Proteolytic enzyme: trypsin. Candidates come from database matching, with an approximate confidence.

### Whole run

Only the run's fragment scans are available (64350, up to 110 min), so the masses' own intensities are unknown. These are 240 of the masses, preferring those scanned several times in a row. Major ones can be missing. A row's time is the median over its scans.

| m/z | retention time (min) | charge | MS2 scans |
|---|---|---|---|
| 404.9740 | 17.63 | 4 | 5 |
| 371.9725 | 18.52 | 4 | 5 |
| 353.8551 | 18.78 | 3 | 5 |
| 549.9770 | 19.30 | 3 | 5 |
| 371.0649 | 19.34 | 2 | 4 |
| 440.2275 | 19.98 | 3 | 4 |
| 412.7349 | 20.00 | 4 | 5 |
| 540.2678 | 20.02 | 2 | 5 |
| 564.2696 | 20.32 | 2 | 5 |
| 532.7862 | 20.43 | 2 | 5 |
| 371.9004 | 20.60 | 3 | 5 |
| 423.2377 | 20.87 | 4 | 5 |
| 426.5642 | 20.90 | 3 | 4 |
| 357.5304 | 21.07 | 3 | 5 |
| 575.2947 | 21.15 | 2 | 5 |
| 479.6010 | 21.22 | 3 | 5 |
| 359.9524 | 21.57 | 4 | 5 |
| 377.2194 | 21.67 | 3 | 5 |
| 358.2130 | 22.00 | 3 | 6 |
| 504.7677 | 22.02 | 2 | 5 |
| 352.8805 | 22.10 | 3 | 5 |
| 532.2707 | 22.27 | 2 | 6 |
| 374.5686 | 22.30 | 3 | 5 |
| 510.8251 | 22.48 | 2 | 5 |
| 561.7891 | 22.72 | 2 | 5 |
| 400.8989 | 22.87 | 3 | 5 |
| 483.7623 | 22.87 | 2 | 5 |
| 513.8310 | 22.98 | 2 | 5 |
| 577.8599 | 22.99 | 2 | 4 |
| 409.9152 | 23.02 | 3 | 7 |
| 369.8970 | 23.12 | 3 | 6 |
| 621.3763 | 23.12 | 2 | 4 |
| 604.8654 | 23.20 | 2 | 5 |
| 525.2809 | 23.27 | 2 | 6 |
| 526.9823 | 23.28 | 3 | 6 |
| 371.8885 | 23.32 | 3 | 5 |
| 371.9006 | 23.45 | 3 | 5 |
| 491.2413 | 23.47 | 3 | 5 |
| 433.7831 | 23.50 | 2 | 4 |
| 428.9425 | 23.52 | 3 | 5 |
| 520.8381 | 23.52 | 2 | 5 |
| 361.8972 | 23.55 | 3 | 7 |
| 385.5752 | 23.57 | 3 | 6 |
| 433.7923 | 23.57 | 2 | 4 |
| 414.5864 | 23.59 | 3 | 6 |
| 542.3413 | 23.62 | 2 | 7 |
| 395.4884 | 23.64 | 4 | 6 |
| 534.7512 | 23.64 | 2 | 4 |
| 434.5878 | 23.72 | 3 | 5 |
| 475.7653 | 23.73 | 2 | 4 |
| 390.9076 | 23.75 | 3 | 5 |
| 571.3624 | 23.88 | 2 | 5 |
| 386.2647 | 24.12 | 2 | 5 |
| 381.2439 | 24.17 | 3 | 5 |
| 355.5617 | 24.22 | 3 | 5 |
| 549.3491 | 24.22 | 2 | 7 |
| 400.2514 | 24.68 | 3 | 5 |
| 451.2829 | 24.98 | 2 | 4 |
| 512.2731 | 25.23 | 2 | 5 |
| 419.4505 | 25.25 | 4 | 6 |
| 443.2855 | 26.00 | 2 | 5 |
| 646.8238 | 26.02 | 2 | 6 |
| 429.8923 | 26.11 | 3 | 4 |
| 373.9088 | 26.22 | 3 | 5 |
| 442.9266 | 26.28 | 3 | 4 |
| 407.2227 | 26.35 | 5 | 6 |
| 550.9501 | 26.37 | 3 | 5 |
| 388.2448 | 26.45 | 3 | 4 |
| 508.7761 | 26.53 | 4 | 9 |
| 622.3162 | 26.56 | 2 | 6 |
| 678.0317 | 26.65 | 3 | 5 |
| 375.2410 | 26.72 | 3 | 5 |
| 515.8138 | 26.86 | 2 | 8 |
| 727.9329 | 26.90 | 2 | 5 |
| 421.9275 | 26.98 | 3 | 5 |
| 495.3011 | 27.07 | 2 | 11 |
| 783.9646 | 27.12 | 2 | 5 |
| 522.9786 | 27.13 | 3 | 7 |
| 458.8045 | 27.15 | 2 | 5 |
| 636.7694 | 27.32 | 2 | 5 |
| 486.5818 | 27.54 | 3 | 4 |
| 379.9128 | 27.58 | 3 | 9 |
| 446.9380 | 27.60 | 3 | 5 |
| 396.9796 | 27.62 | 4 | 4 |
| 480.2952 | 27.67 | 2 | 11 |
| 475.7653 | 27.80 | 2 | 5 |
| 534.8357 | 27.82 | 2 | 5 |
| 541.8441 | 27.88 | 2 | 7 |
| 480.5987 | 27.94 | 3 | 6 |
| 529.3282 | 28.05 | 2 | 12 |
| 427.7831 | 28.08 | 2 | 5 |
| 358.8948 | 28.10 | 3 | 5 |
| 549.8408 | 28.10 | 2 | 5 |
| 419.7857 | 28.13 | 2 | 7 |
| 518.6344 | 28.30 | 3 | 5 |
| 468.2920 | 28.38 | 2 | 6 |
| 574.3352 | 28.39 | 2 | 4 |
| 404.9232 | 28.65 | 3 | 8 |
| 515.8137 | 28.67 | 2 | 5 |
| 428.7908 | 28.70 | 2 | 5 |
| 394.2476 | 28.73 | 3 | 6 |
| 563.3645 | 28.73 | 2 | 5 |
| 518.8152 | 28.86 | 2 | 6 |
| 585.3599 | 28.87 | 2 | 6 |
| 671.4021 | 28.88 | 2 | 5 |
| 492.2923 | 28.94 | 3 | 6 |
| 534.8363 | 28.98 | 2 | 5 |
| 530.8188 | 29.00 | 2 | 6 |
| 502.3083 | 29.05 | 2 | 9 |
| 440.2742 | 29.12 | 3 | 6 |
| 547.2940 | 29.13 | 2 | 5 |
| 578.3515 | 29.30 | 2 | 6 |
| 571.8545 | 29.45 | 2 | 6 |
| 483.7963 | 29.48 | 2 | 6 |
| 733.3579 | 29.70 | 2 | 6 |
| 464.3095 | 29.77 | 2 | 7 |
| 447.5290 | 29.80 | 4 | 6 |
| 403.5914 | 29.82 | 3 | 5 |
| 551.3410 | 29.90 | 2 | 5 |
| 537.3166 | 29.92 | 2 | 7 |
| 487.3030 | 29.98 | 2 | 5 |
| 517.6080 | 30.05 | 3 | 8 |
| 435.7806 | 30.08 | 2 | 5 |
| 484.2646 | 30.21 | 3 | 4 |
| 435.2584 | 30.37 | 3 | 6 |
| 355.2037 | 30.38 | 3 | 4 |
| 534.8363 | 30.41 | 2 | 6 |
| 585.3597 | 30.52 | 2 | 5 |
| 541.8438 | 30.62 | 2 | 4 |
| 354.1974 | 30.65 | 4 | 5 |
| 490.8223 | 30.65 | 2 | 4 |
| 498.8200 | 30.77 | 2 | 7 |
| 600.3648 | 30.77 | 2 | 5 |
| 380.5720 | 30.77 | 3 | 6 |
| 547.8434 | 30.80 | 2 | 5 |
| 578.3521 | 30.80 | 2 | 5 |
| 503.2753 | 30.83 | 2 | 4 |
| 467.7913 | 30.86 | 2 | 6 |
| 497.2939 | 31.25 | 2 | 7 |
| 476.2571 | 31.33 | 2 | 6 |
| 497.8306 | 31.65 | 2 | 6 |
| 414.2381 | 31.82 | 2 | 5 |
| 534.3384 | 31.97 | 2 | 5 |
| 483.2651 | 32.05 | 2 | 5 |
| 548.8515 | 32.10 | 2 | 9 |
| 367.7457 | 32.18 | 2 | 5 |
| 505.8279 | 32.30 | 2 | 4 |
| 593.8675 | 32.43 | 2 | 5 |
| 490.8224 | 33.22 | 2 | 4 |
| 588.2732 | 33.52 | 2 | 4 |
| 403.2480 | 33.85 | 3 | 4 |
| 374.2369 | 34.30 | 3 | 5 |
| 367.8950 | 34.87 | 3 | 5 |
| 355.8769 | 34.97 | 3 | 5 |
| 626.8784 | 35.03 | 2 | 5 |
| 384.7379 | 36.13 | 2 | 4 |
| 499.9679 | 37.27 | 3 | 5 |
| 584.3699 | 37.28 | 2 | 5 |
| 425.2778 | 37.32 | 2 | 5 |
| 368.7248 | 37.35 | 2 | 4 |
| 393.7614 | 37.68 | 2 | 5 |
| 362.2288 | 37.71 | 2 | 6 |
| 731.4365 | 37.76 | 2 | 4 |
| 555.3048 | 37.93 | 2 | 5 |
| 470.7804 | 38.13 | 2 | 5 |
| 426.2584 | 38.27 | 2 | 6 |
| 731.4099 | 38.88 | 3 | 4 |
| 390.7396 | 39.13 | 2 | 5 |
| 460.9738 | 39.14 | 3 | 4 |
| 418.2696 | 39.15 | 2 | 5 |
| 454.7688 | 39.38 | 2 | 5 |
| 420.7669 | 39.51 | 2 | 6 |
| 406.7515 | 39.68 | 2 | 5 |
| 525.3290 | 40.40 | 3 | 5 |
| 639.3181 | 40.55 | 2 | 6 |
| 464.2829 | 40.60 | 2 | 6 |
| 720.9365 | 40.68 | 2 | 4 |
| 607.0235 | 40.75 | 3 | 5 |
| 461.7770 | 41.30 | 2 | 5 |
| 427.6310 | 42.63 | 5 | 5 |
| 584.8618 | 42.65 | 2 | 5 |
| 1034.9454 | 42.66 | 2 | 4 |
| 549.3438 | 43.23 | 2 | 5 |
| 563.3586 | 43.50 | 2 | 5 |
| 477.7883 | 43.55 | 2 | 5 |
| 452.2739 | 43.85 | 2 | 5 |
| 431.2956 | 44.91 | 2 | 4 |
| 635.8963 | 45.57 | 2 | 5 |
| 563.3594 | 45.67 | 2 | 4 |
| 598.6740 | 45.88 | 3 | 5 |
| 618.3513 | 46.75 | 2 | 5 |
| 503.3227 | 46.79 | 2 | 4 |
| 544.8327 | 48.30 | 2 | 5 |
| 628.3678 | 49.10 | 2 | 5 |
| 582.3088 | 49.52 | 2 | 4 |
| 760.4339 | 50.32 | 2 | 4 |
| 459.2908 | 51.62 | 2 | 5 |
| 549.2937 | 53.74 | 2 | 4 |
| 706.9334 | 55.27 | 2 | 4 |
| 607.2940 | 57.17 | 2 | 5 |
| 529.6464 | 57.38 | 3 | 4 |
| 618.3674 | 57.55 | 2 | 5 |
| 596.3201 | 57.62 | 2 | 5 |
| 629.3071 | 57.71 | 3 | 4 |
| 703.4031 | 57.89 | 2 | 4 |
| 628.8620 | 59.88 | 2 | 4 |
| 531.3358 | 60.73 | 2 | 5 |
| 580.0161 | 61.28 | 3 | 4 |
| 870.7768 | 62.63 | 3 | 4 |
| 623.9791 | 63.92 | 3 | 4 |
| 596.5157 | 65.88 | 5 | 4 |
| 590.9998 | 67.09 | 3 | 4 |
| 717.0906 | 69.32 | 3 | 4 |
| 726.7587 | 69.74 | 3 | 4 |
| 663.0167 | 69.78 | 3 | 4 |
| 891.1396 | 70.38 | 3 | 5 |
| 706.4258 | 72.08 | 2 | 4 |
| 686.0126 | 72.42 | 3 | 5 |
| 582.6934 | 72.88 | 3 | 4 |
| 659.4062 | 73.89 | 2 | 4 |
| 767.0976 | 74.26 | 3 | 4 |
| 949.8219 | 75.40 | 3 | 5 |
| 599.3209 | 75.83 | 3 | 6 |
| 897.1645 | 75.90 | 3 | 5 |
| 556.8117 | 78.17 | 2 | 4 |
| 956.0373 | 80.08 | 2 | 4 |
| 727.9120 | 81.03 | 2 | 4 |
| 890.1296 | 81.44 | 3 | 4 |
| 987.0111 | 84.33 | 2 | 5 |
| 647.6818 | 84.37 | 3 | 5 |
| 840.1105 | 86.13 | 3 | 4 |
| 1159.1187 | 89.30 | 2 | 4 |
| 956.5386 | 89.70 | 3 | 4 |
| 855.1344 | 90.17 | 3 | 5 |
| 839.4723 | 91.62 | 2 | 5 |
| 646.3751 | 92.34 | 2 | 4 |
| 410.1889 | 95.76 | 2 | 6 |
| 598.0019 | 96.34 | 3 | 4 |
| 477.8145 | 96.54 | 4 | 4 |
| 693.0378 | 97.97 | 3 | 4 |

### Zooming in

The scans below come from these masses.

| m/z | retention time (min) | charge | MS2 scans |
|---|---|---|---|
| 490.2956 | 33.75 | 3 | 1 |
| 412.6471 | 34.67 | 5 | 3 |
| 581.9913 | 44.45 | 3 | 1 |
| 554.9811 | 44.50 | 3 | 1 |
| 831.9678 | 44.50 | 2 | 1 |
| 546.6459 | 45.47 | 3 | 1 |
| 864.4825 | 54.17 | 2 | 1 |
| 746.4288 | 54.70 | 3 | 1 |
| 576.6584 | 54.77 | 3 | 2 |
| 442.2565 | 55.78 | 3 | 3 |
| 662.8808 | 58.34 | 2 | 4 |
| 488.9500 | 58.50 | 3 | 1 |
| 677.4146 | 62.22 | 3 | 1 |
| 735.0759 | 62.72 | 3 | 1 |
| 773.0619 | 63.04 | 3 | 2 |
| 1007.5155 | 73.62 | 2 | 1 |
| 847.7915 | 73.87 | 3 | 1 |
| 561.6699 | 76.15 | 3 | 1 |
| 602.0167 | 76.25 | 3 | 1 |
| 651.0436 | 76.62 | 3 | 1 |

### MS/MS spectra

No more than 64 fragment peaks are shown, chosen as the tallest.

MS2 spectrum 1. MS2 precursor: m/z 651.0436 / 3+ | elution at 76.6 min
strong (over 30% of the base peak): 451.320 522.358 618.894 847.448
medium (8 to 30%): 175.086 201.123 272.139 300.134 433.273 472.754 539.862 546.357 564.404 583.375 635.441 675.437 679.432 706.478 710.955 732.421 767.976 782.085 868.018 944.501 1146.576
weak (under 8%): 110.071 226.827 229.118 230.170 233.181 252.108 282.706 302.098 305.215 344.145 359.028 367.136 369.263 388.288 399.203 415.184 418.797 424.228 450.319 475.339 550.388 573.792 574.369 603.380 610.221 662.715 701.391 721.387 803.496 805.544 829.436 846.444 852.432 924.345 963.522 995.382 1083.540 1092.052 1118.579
ID: [TMTpro]-QLGEDPW[Oxidation]VAIAK[TMTpro] 0.90
Matched peaks: int(PW[Oxidation]-CO) = 272.14 | int(PW[Oxidation]) = 300.13 | int(GED) = 302.10 | whole tag = 305.22 | int(PW[Oxidation]V) = 399.20 | int(LGED) = 415.18 | b1+ = 433.27 | y1+ = 451.32 | y2+ = 522.36 | b2+ = 546.36 | b3+ = 603.38 | y3+ = 635.44 | y4+ = 706.48 | b4+ = 732.42 | y5+ = 805.54 | b5-H2O+ = 829.44 | b5+ = 847.45 | b6+ = 944.50 | a7+ = 1118.58 | b7+ = 1146.58

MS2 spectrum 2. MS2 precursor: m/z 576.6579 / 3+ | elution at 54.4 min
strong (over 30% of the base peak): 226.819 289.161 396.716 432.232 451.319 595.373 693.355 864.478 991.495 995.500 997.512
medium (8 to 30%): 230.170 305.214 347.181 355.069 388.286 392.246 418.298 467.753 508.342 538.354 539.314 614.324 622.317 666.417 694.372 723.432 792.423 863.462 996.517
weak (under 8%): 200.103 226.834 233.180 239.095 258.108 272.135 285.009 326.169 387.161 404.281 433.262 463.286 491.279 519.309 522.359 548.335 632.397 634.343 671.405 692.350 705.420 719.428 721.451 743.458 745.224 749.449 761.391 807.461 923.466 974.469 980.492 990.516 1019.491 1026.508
ID: [TMTpro]-ADMAVAAAGAGSK[TMTpro] 0.99
Matched peaks: int(AAG) = 200.10 | whole tag = 305.21 | y7++ = 433.26 | y1+ = 451.32 | a2+ = 463.29 | b2+ = 491.28 | y2+ = 538.35 | y3+ = 595.37 | b3+ = 622.32 | y4+ = 666.42 | b4+ = 693.36 | y5-H2O+ = 705.42 | y5+ = 723.43 | b5+ = 792.42 | b6+ = 863.46
Probably mixed in: [TMTpro]-SFPLDGGR (2+), giving y3+ = 289.16 | b2+ = 539.31 | y6+ = 614.32 | b4+ = 749.45 | y7+ = 761.39 | b5+ = 864.48

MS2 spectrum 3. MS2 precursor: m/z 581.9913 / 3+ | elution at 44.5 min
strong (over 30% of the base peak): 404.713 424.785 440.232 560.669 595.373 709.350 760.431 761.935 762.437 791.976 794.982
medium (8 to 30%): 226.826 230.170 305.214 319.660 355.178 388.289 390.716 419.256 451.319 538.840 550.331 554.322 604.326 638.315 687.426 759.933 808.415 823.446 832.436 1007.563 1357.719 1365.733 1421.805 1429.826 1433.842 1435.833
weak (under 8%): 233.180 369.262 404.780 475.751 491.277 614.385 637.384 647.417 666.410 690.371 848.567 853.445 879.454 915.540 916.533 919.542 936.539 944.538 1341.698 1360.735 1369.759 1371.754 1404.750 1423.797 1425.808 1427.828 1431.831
Compared with scan 2, the neutral mass is about 16.00 Da heavier. Shared peaks include scan 2's b2+, y1+, y3+ and y4+. Shifted by that mass: scan 2's b3+ to 638.32, b4+ to 709.35, b5+ to 808.42, b6+ to 879.45.
ID: [TMTpro]-ADM[Oxidation]AVAAAGAGSK[TMTpro] 0.99
Matched peaks: whole tag = 305.21 | y1+ = 451.32 | b2+ = 491.28 | y3+ = 595.37 | b3+ = 638.32 | y4+ = 666.41 | b4+ = 709.35 | b5+ = 808.42 | b6+ = 879.45 | y8+ = 936.54

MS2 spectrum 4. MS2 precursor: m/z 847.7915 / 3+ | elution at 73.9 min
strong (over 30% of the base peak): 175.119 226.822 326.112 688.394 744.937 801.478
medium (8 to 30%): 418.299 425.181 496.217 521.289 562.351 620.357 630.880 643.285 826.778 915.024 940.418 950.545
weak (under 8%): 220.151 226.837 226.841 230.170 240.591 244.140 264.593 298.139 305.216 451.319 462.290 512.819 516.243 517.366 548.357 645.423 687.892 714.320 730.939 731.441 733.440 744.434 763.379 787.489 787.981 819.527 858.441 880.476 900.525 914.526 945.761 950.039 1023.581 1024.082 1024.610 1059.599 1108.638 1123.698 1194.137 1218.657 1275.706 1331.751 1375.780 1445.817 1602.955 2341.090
ID: [TMTpro]-K[TMTpro]GETVHDILPEAFAVC[Trioxidation]R 0.90
Matched peaks: y1+ = 175.12 | int(PEA) = 298.14 | whole tag = 305.22 | y2+ = 326.11 | y3+ = 425.18 | b3++ = 462.29 | y4+ = 496.22 | b4++ = 512.82 | int(PEAFA) = 516.24 | b5++ = 562.35 | b6++ = 630.88 | y5+ = 643.29 | b7++ = 688.39 | y6+ = 714.32 | b8++ = 744.94 | b9++ = 801.48 | b11++ = 914.53 | y8+ = 940.42 | b12++ = 950.04 | b12++ iso1 = 950.55 | b13++ = 1023.58 | b13++ iso1 = 1024.08 | b15++ = 1108.64 | b5+ = 1123.70 | b7+ = 1375.78

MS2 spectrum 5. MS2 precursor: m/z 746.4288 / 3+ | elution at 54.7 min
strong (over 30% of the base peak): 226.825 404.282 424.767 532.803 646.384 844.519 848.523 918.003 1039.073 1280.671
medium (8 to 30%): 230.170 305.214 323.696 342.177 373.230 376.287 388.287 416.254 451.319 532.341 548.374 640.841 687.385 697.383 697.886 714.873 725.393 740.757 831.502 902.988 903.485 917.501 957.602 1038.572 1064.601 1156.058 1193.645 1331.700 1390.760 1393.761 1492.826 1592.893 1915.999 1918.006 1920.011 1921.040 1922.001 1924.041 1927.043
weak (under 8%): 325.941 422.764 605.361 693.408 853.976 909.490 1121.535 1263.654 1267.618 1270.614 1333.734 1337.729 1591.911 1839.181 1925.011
ID: [TMTpro]-VQNVVISESEPGSRK[TMTpro] 0.99
Matched peaks: whole tag = 305.21 | int(QNV) = 342.18 | a1+ = 376.29 | b1+ = 404.28 | y5-NH3++ = 416.25 | y5++ = 424.77 | y1+ = 451.32 | b2+ = 532.34 | y7++ = 532.80 | y9++ = 640.84 | b3+ = 646.38 | y10++ = 697.38 | y10++ iso1 = 697.89 | precursor-NH3+++ = 740.76 | y5-NH3+ = 831.50 | b5+ = 844.52 | y5+ = 848.52 | y14++ = 917.50 | y14++ iso1 = 918.00 | b6+ = 957.60 | y7+ = 1064.60 | y8+ = 1193.65 | y9-NH3+ = 1263.65 | y9+ = 1280.67 | y10+ = 1393.76 | y11+ = 1492.83

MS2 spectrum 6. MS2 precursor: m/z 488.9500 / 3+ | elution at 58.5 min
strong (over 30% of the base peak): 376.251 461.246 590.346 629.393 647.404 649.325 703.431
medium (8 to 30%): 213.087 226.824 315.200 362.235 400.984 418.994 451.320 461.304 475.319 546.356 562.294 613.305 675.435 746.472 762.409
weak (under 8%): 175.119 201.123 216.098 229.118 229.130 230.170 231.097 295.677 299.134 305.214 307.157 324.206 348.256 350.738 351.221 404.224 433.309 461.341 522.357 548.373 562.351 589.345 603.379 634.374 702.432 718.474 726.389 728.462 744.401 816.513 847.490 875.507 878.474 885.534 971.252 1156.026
ID: [TMTpro]-GVELLSTGGTAR 0.99
Matched peaks: y1+ = 175.12 | int(LS) = 201.12 | int(TGG) = 216.10 | int(VE) = 229.12 | y2-NH3+ = 229.13 | whole tag = 305.21 | b1+ = 362.24 | y4+ = 404.22 | a2+ = 433.31 | y5+ = 461.25 | b2+ = 461.30 | y6+ = 562.29 | a3+ = 562.35 | b3+ = 590.35 | y7+ = 649.33 | a4+ = 675.44 | b4+ = 703.43 | y8-H2O+ = 744.40 | y8+ = 762.41 | b5+ = 816.51 | b6-H2O+ = 885.53

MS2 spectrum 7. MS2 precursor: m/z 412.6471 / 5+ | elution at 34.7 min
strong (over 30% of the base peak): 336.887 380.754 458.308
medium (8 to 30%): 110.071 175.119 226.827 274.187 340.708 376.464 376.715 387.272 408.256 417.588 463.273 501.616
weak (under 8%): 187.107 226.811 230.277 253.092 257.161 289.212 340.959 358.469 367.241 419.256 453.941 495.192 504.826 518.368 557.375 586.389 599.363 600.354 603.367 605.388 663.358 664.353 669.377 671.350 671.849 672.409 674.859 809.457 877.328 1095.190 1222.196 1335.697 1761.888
ID: [TMTpro]-RK[TMTpro]N[Deamidated]NQHDVAIVR 0.85; alternatively [TMTpro]-RK[TMTpro]NN[Deamidated]QHDVAIVR 0.05
Too few site-determining ions to place the modification firmly.
Matched peaks under the best match: imm. H = 110.07 | y1+ = 175.12 | int(HD) = 253.09 | y2-NH3+ = 257.16 | y2+ = 274.19 | b3+++ = 336.89 | y3+ = 387.27 | b5+++ = 417.59 | y4+ = 458.31 | b6+++ = 463.27 | int(N[Deamidated]NQH) = 495.19 | b7+++ = 501.62 | b3++ = 504.83 | y5+ = 557.38 | y6+ = 672.41 | y7+ = 809.46

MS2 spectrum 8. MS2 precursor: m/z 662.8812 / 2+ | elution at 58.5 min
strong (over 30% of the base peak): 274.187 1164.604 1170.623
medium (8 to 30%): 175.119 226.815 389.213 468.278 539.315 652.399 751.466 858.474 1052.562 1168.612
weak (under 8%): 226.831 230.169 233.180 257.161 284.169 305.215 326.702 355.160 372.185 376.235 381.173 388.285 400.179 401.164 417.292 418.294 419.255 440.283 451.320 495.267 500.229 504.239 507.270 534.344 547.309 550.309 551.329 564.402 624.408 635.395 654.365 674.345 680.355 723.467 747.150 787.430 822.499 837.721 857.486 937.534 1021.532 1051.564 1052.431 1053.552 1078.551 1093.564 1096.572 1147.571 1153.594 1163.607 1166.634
ID: [TMTpro]-YAIVANDVR 0.99
Matched peaks: y1+ = 175.12 | y2-NH3+ = 257.16 | y2+ = 274.19 | whole tag = 305.22 | y3-NH3+ = 372.19 | y3+ = 389.21 | int(VAND) = 400.18 | a1+ = 440.28 | b1+ = 468.28 | b2+ = 539.32 | a3+ = 624.41 | b3+ = 652.40 | precursor-NH3++ = 654.37 | a4+ = 723.47 | b4+ = 751.47 | b5+ = 822.50 | y8+ = 857.49 | b7+ = 1051.56

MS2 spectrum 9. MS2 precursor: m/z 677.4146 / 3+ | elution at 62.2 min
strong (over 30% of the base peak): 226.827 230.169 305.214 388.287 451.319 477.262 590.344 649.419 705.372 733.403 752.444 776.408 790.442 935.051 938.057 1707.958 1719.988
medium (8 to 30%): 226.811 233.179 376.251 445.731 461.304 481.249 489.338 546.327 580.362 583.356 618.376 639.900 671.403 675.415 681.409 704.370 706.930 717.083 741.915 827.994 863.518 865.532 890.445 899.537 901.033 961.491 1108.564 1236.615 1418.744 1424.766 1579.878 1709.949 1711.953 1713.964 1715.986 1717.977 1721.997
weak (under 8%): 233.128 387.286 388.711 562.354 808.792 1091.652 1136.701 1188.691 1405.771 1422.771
ID: [TMTpro]-ALEDK[TMTpro]LATEK[TMTpro] 0.99
Matched peaks: whole tag = 305.21 | b1+ = 376.25 | y1+ = 451.32 | b2+ = 489.34 | y2-H2O+ = 562.35 | y2+ = 580.36 | b5++ = 583.36 | b3+ = 618.38 | b6++ = 639.90 | y6++ = 649.42 | b7++ = 675.42 | y3+ = 681.41 | y7++ = 706.93 | b4+ = 733.40 | y4+ = 752.44 | y9++ = 827.99 | y5+ = 865.53

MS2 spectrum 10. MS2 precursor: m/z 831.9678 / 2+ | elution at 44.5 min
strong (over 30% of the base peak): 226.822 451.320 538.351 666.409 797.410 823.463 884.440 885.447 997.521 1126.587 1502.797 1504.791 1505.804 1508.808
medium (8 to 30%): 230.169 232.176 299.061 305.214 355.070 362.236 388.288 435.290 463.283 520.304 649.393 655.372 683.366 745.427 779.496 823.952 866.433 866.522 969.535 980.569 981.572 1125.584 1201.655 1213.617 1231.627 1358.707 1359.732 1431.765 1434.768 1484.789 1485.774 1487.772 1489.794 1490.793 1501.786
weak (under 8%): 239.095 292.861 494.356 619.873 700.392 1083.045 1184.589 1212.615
ID: [TMTpro]-GTGYNSIQSK[TMTpro] 0.99
Matched peaks: whole tag = 305.21 | b1+ = 362.24 | a2+ = 435.29 | y1+ = 451.32 | b2+ = 463.28 | b3+ = 520.30 | y2+ = 538.35 | a4+ = 655.37 | y3+ = 666.41 | b4+ = 683.37 | y4+ = 779.50 | b5+ = 797.41 | b6-H2O+ = 866.43 | y5+ = 866.52 | b6+ = 884.44 | b6+ iso1 = 885.45 | a7+ = 969.54 | y6+ = 980.57 | y6+ iso1 = 981.57 | b7+ = 997.52 | b8+ = 1125.58 | b9+ = 1212.62

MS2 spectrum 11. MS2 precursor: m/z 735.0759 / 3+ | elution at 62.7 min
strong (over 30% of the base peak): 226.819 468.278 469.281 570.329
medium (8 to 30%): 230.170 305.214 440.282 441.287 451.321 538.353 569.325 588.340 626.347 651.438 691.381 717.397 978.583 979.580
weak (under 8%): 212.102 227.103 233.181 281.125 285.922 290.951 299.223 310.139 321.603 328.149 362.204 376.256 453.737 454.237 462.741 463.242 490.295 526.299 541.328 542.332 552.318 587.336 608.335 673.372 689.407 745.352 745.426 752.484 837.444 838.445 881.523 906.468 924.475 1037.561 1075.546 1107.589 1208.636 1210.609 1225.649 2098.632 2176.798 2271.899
ID: [TMTpro]-AYSPNSLSTPETLSK[TMTpro] 0.99
Matched peaks: whole tag = 305.21 | b1+ = 376.26 | y1+ = 451.32 | y2+ = 538.35 | b3-H2O+ = 608.34 | b3+ = 626.35 | y3+ = 651.44 | y4+ = 752.48 | b5+ = 837.44 | y5+ = 881.52 | b6-H2O+ = 906.47 | b6+ = 924.48 | y6+ = 978.58 | y6+ iso1 = 979.58 | b7+ = 1037.56 | b9+ = 1225.65

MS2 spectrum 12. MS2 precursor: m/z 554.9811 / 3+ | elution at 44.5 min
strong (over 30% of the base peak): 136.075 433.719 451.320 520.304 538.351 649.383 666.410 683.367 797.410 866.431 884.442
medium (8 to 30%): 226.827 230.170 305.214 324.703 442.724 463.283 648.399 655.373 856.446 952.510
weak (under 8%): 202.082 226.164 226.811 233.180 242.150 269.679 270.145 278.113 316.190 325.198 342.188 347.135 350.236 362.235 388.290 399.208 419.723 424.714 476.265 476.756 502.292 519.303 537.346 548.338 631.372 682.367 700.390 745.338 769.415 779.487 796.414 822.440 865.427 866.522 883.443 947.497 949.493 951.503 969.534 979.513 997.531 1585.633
Same neutral mass as scan 10, in a different charge state and at about the same time. Recurring here: scan 10's b5+, b6+, b7+, y1+, y2+, y3+, y4+ and y5+.
ID: [TMTpro]-GTGYNSIQSK[TMTpro] 0.99
Matched peaks: imm. Y = 136.08 | int(NS) = 202.08 | y1++ = 226.16 | int(IQ) = 242.15 | y2++ = 269.68 | int(YN) = 278.11 | whole tag = 305.21 | y3-H2O++ = 324.70 | y3-NH3++ = 325.20 | b1+ = 362.24 | y1+ = 451.32 | b2+ = 463.28 | b3-H2O+ = 502.29 | b3+ = 520.30 | y2+ = 538.35 | y3-H2O+ = 648.40 | y3-NH3+ = 649.38 | a4+ = 655.37 | y3+ = 666.41 | b4+ = 683.37 | a5+ = 769.42 | y4+ = 779.49 | b5+ = 797.41 | a6+ = 856.45 | b6-H2O+ = 866.43 | y5+ = 866.52 | b6+ = 884.44 | a7+ = 969.53 | b7-H2O+ = 979.51 | b7+ = 997.53

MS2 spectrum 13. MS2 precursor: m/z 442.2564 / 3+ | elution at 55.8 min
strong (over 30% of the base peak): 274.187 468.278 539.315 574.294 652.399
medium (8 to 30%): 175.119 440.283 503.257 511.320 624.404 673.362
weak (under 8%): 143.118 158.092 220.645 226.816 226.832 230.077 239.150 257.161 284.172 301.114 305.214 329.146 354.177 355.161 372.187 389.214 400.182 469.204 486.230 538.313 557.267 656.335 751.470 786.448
Same neutral mass as scan 8, at another charge, but 3 min earlier. Recurring here: scan 8's b1+, b2+, b3+, b4+, y1+, y2+ and y3+.
ID: [TMTpro]-YAIVANDVR 0.99
Matched peaks: y1-NH3+ = 158.09 | y1+ = 175.12 | int(ND) = 230.08 | y2-NH3+ = 257.16 | y2+ = 274.19 | int(AND) = 301.11 | whole tag = 305.21 | int(NDV) = 329.15 | y3-NH3+ = 372.19 | y3+ = 389.21 | int(VAND) = 400.18 | a1+ = 440.28 | b1+ = 468.28 | y4-NH3+ = 486.23 | y4+ = 503.26 | a2+ = 511.32 | b2+ = 539.32 | y5-NH3+ = 557.27 | y5+ = 574.29 | a3+ = 624.40 | b3+ = 652.40 | y6-NH3+ = 656.34 | y6+ = 673.36 | b4+ = 751.47 | y7+ = 786.45

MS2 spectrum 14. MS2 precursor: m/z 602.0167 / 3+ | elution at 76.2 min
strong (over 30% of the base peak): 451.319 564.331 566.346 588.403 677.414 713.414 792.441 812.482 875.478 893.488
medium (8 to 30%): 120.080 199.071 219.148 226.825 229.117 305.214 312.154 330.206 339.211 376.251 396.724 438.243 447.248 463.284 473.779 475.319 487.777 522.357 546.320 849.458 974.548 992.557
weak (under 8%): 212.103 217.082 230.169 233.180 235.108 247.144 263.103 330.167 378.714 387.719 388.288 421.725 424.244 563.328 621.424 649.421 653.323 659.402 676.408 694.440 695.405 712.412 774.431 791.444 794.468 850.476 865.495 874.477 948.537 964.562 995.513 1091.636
ID: [TMTpro]-ASTLDTVVFDK[TMTpro] 0.99
Matched peaks: imm. F = 120.08 | int(DT-H2O) = 199.07 | int(DT) = 217.08 | int(VF-CO) = 219.15 | int(LD) = 229.12 | int(FD-CO) = 235.11 | int(VF) = 247.14 | int(FD) = 263.10 | whole tag = 305.21 | int(TLD-H2O) = 312.15 | int(TLD) = 330.17 | b1+ = 376.25 | y1+ = 451.32 | b2+ = 463.28 | b3-H2O+ = 546.32 | b3+ = 564.33 | y2+ = 566.35 | a4+ = 649.42 | b4-H2O+ = 659.40 | b4+ = 677.41 | y3-H2O+ = 695.41 | y3+ = 713.41 | b5-H2O+ = 774.43 | b5+ = 792.44 | y4-H2O+ = 794.47 | y4+ = 812.48 | a6+ = 865.50 | b6-H2O+ = 875.48 | b6+ = 893.49 | a7+ = 964.56 | b7-H2O+ = 974.55 | b7+ = 992.56

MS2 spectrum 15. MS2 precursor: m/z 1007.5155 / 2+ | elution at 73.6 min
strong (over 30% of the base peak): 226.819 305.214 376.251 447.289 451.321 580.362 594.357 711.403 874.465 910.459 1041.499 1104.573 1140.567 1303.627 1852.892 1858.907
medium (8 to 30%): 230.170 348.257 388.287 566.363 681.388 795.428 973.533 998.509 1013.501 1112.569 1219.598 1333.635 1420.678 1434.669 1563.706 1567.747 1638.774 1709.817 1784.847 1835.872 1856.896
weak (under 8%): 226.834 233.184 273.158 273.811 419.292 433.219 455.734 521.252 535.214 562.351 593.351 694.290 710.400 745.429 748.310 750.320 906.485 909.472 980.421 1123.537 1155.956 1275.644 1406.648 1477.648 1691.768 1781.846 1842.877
ID: [TMTpro]-AAFSNDMVYMEK[TMTpro] 0.99
Matched peaks: whole tag = 305.21 | a1+ = 348.26 | b1+ = 376.25 | a2+ = 419.29 | b2+ = 447.29 | y1+ = 451.32 | y2-H2O+ = 562.35 | a3+ = 566.36 | y2+ = 580.36 | b3+ = 594.36 | b4+ = 681.39 | y3+ = 711.40 | b5+ = 795.43 | y4+ = 874.47 | b6+ = 910.46 | y5+ = 973.53 | precursor-H2O++ = 998.51 | a7+ = 1013.50 | b7+ = 1041.50 | y6+ = 1104.57 | a8+ = 1112.57 | b8-NH3+ = 1123.54 | b8+ = 1140.57 | y7+ = 1219.60 | b9+ = 1303.63 | y8+ = 1333.64 | y9+ = 1420.68 | b10+ = 1434.67 | b11+ = 1563.71 | y10+ = 1567.75 | y11+ = 1638.77

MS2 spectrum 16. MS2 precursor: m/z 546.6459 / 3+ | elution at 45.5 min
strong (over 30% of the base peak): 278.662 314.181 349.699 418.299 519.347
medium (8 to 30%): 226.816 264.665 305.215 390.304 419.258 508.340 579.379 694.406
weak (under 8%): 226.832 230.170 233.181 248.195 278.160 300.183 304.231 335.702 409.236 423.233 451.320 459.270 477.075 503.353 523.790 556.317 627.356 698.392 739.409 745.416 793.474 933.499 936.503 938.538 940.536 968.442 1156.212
ID: [TMTpro]-GGHAAFVDAGK[TMTpro] 0.99
Matched peaks: b3++ = 278.66 | whole tag = 305.22 | b4++ = 314.18 | b5++ = 349.70 | b2+ = 419.26 | b6++ = 423.23 | y1+ = 451.32 | y2+ = 508.34 | b3+ = 556.32 | y3+ = 579.38 | b4+ = 627.36 | y4+ = 694.41 | b5+ = 698.39 | y5+ = 793.47 | y6+ = 940.54

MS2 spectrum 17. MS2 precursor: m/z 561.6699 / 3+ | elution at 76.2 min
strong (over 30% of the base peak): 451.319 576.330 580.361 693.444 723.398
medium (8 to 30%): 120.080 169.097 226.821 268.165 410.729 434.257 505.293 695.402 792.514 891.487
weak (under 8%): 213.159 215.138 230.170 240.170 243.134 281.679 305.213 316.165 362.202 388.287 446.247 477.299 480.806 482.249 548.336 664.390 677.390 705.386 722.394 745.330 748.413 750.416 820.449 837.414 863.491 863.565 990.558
ID: [TMTpro]-EAAFPAVLEK[TMTpro] 0.99
Matched peaks: imm. F = 120.08 | int(PA) = 169.10 | int(VL) = 213.16 | int(LE-CO) = 215.14 | int(LE) = 243.13 | int(PAV) = 268.17 | y2-H2O++ = 281.68 | whole tag = 305.21 | int(AFP) = 316.17 | b1+ = 434.26 | y1+ = 451.32 | a2+ = 477.30 | y6++ = 480.81 | b2+ = 505.29 | a3+ = 548.34 | b3+ = 576.33 | y2+ = 580.36 | y3+ = 693.44 | a4+ = 695.40 | b4-H2O+ = 705.39 | b4+ = 723.40 | y4+ = 792.51 | b5+ = 820.45 | a6+ = 863.49 | b6+ = 891.49 | b7+ = 990.56

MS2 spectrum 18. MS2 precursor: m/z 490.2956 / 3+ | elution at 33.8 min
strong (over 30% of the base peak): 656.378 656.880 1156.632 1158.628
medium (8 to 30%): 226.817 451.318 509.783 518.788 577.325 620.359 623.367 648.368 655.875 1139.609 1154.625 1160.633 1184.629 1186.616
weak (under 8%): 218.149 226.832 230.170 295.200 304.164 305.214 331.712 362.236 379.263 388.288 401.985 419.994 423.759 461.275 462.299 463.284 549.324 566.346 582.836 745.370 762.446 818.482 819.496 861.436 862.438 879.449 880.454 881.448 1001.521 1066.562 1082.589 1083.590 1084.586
ID: [TMTpro]-GTNIRGDK[TMTpro] 0.99
Matched peaks: whole tag = 305.21 | b1+ = 362.24 | b5++ = 423.76 | y1+ = 451.32 | b2+ = 463.28 | b7++ = 509.78 | y2+ = 566.35 | b3+ = 577.33 | y3+ = 623.37 | y4-NH3+ = 762.45

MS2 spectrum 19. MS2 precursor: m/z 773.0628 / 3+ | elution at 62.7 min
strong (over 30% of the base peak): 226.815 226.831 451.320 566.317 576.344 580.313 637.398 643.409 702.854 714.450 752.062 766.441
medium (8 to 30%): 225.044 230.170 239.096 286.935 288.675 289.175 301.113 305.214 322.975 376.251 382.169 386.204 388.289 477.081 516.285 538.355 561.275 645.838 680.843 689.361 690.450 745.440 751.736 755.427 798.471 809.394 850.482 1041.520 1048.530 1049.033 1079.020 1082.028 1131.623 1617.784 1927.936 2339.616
ID: [TMTpro]-RDPVAGMQMNM[Oxidation]EWK[TMTpro] 0.98
Matched peaks: b2++ = 288.68 | whole tag = 305.21 | y1+ = 451.32 | b7++ = 516.29 | b2+ = 576.34 | b8++ = 580.31 | y2+ = 637.40 | b9++ = 645.84 | b10++ = 702.85 | y3+ = 766.44

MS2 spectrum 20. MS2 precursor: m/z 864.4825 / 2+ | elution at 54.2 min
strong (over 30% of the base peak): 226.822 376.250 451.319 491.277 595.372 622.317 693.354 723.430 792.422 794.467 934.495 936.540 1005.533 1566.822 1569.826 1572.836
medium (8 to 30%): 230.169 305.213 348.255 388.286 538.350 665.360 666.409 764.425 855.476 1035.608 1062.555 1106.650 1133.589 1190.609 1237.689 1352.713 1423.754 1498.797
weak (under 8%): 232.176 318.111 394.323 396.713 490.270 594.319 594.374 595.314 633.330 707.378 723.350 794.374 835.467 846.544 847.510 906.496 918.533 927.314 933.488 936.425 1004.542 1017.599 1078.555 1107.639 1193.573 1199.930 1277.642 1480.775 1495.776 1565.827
Same neutral mass as scan 2, in a different charge state and at about the same time. The peaks in common include scan 2's b3+, b4+, b5+, y1+, y2+, y3+, y4+ and y5+.
ID: [TMTpro]-ADMAVAAAGAGSK[TMTpro] 0.99
Matched peaks: whole tag = 305.21 | int(DMA) = 318.11 | a1+ = 348.26 | b1+ = 376.25 | y1+ = 451.32 | b2+ = 491.28 | y2+ = 538.35 | a3+ = 594.32 | y3+ = 595.37 | b3+ = 622.32 | a4+ = 665.36 | y4+ = 666.41 | b4+ = 693.35 | y5+ = 723.43 | a5+ = 764.43 | b5+ = 792.42 | y6+ = 794.47 | precursor-H2O++ = 855.48 | a7+ = 906.50 | y8-H2O+ = 918.53 | b7+ = 934.50 | y8+ = 936.54 | b8+ = 1005.53 | y9-H2O+ = 1017.60 | y9+ = 1035.61 | b9+ = 1062.56 | y10+ = 1106.65 | b10+ = 1133.59 | b11+ = 1190.61 | y11+ = 1237.69 | b12+ = 1277.64 | y12+ = 1352.71

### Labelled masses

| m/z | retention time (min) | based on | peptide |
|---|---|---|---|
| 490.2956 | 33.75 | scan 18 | [TMTpro]-GTNIRGDK[TMTpro] |
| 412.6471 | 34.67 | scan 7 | [TMTpro]-RK[TMTpro]N[Deamidated]NQHDVAIVR (site uncertain) |
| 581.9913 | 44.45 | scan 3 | [TMTpro]-ADM[Oxidation]AVAAAGAGSK[TMTpro] |
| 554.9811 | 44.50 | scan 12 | [TMTpro]-GTGYNSIQSK[TMTpro] |
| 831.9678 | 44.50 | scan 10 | [TMTpro]-GTGYNSIQSK[TMTpro] |
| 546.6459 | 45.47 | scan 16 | [TMTpro]-GGHAAFVDAGK[TMTpro] |
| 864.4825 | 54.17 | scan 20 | [TMTpro]-ADMAVAAAGAGSK[TMTpro] |
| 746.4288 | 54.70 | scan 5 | [TMTpro]-VQNVVISESEPGSRK[TMTpro] |
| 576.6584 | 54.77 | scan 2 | [TMTpro]-ADMAVAAAGAGSK[TMTpro] |
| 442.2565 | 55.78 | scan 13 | [TMTpro]-YAIVANDVR |
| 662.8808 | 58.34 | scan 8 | [TMTpro]-YAIVANDVR |
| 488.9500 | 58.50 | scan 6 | [TMTpro]-GVELLSTGGTAR |
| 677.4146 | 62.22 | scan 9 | [TMTpro]-ALEDK[TMTpro]LATEK[TMTpro] |
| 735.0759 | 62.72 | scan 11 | [TMTpro]-AYSPNSLSTPETLSK[TMTpro] |
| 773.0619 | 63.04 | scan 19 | [TMTpro]-RDPVAGMQMNM[Oxidation]EWK[TMTpro] |
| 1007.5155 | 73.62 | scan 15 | [TMTpro]-AAFSNDMVYMEK[TMTpro] |
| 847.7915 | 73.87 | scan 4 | [TMTpro]-K[TMTpro]GETVHDILPEAFAVC[Trioxidation]R |
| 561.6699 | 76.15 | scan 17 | [TMTpro]-EAAFPAVLEK[TMTpro] |
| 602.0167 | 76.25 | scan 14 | [TMTpro]-ASTLDTVVFDK[TMTpro] |
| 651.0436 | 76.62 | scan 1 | [TMTpro]-QLGEDPW[Oxidation]VAIAK[TMTpro] |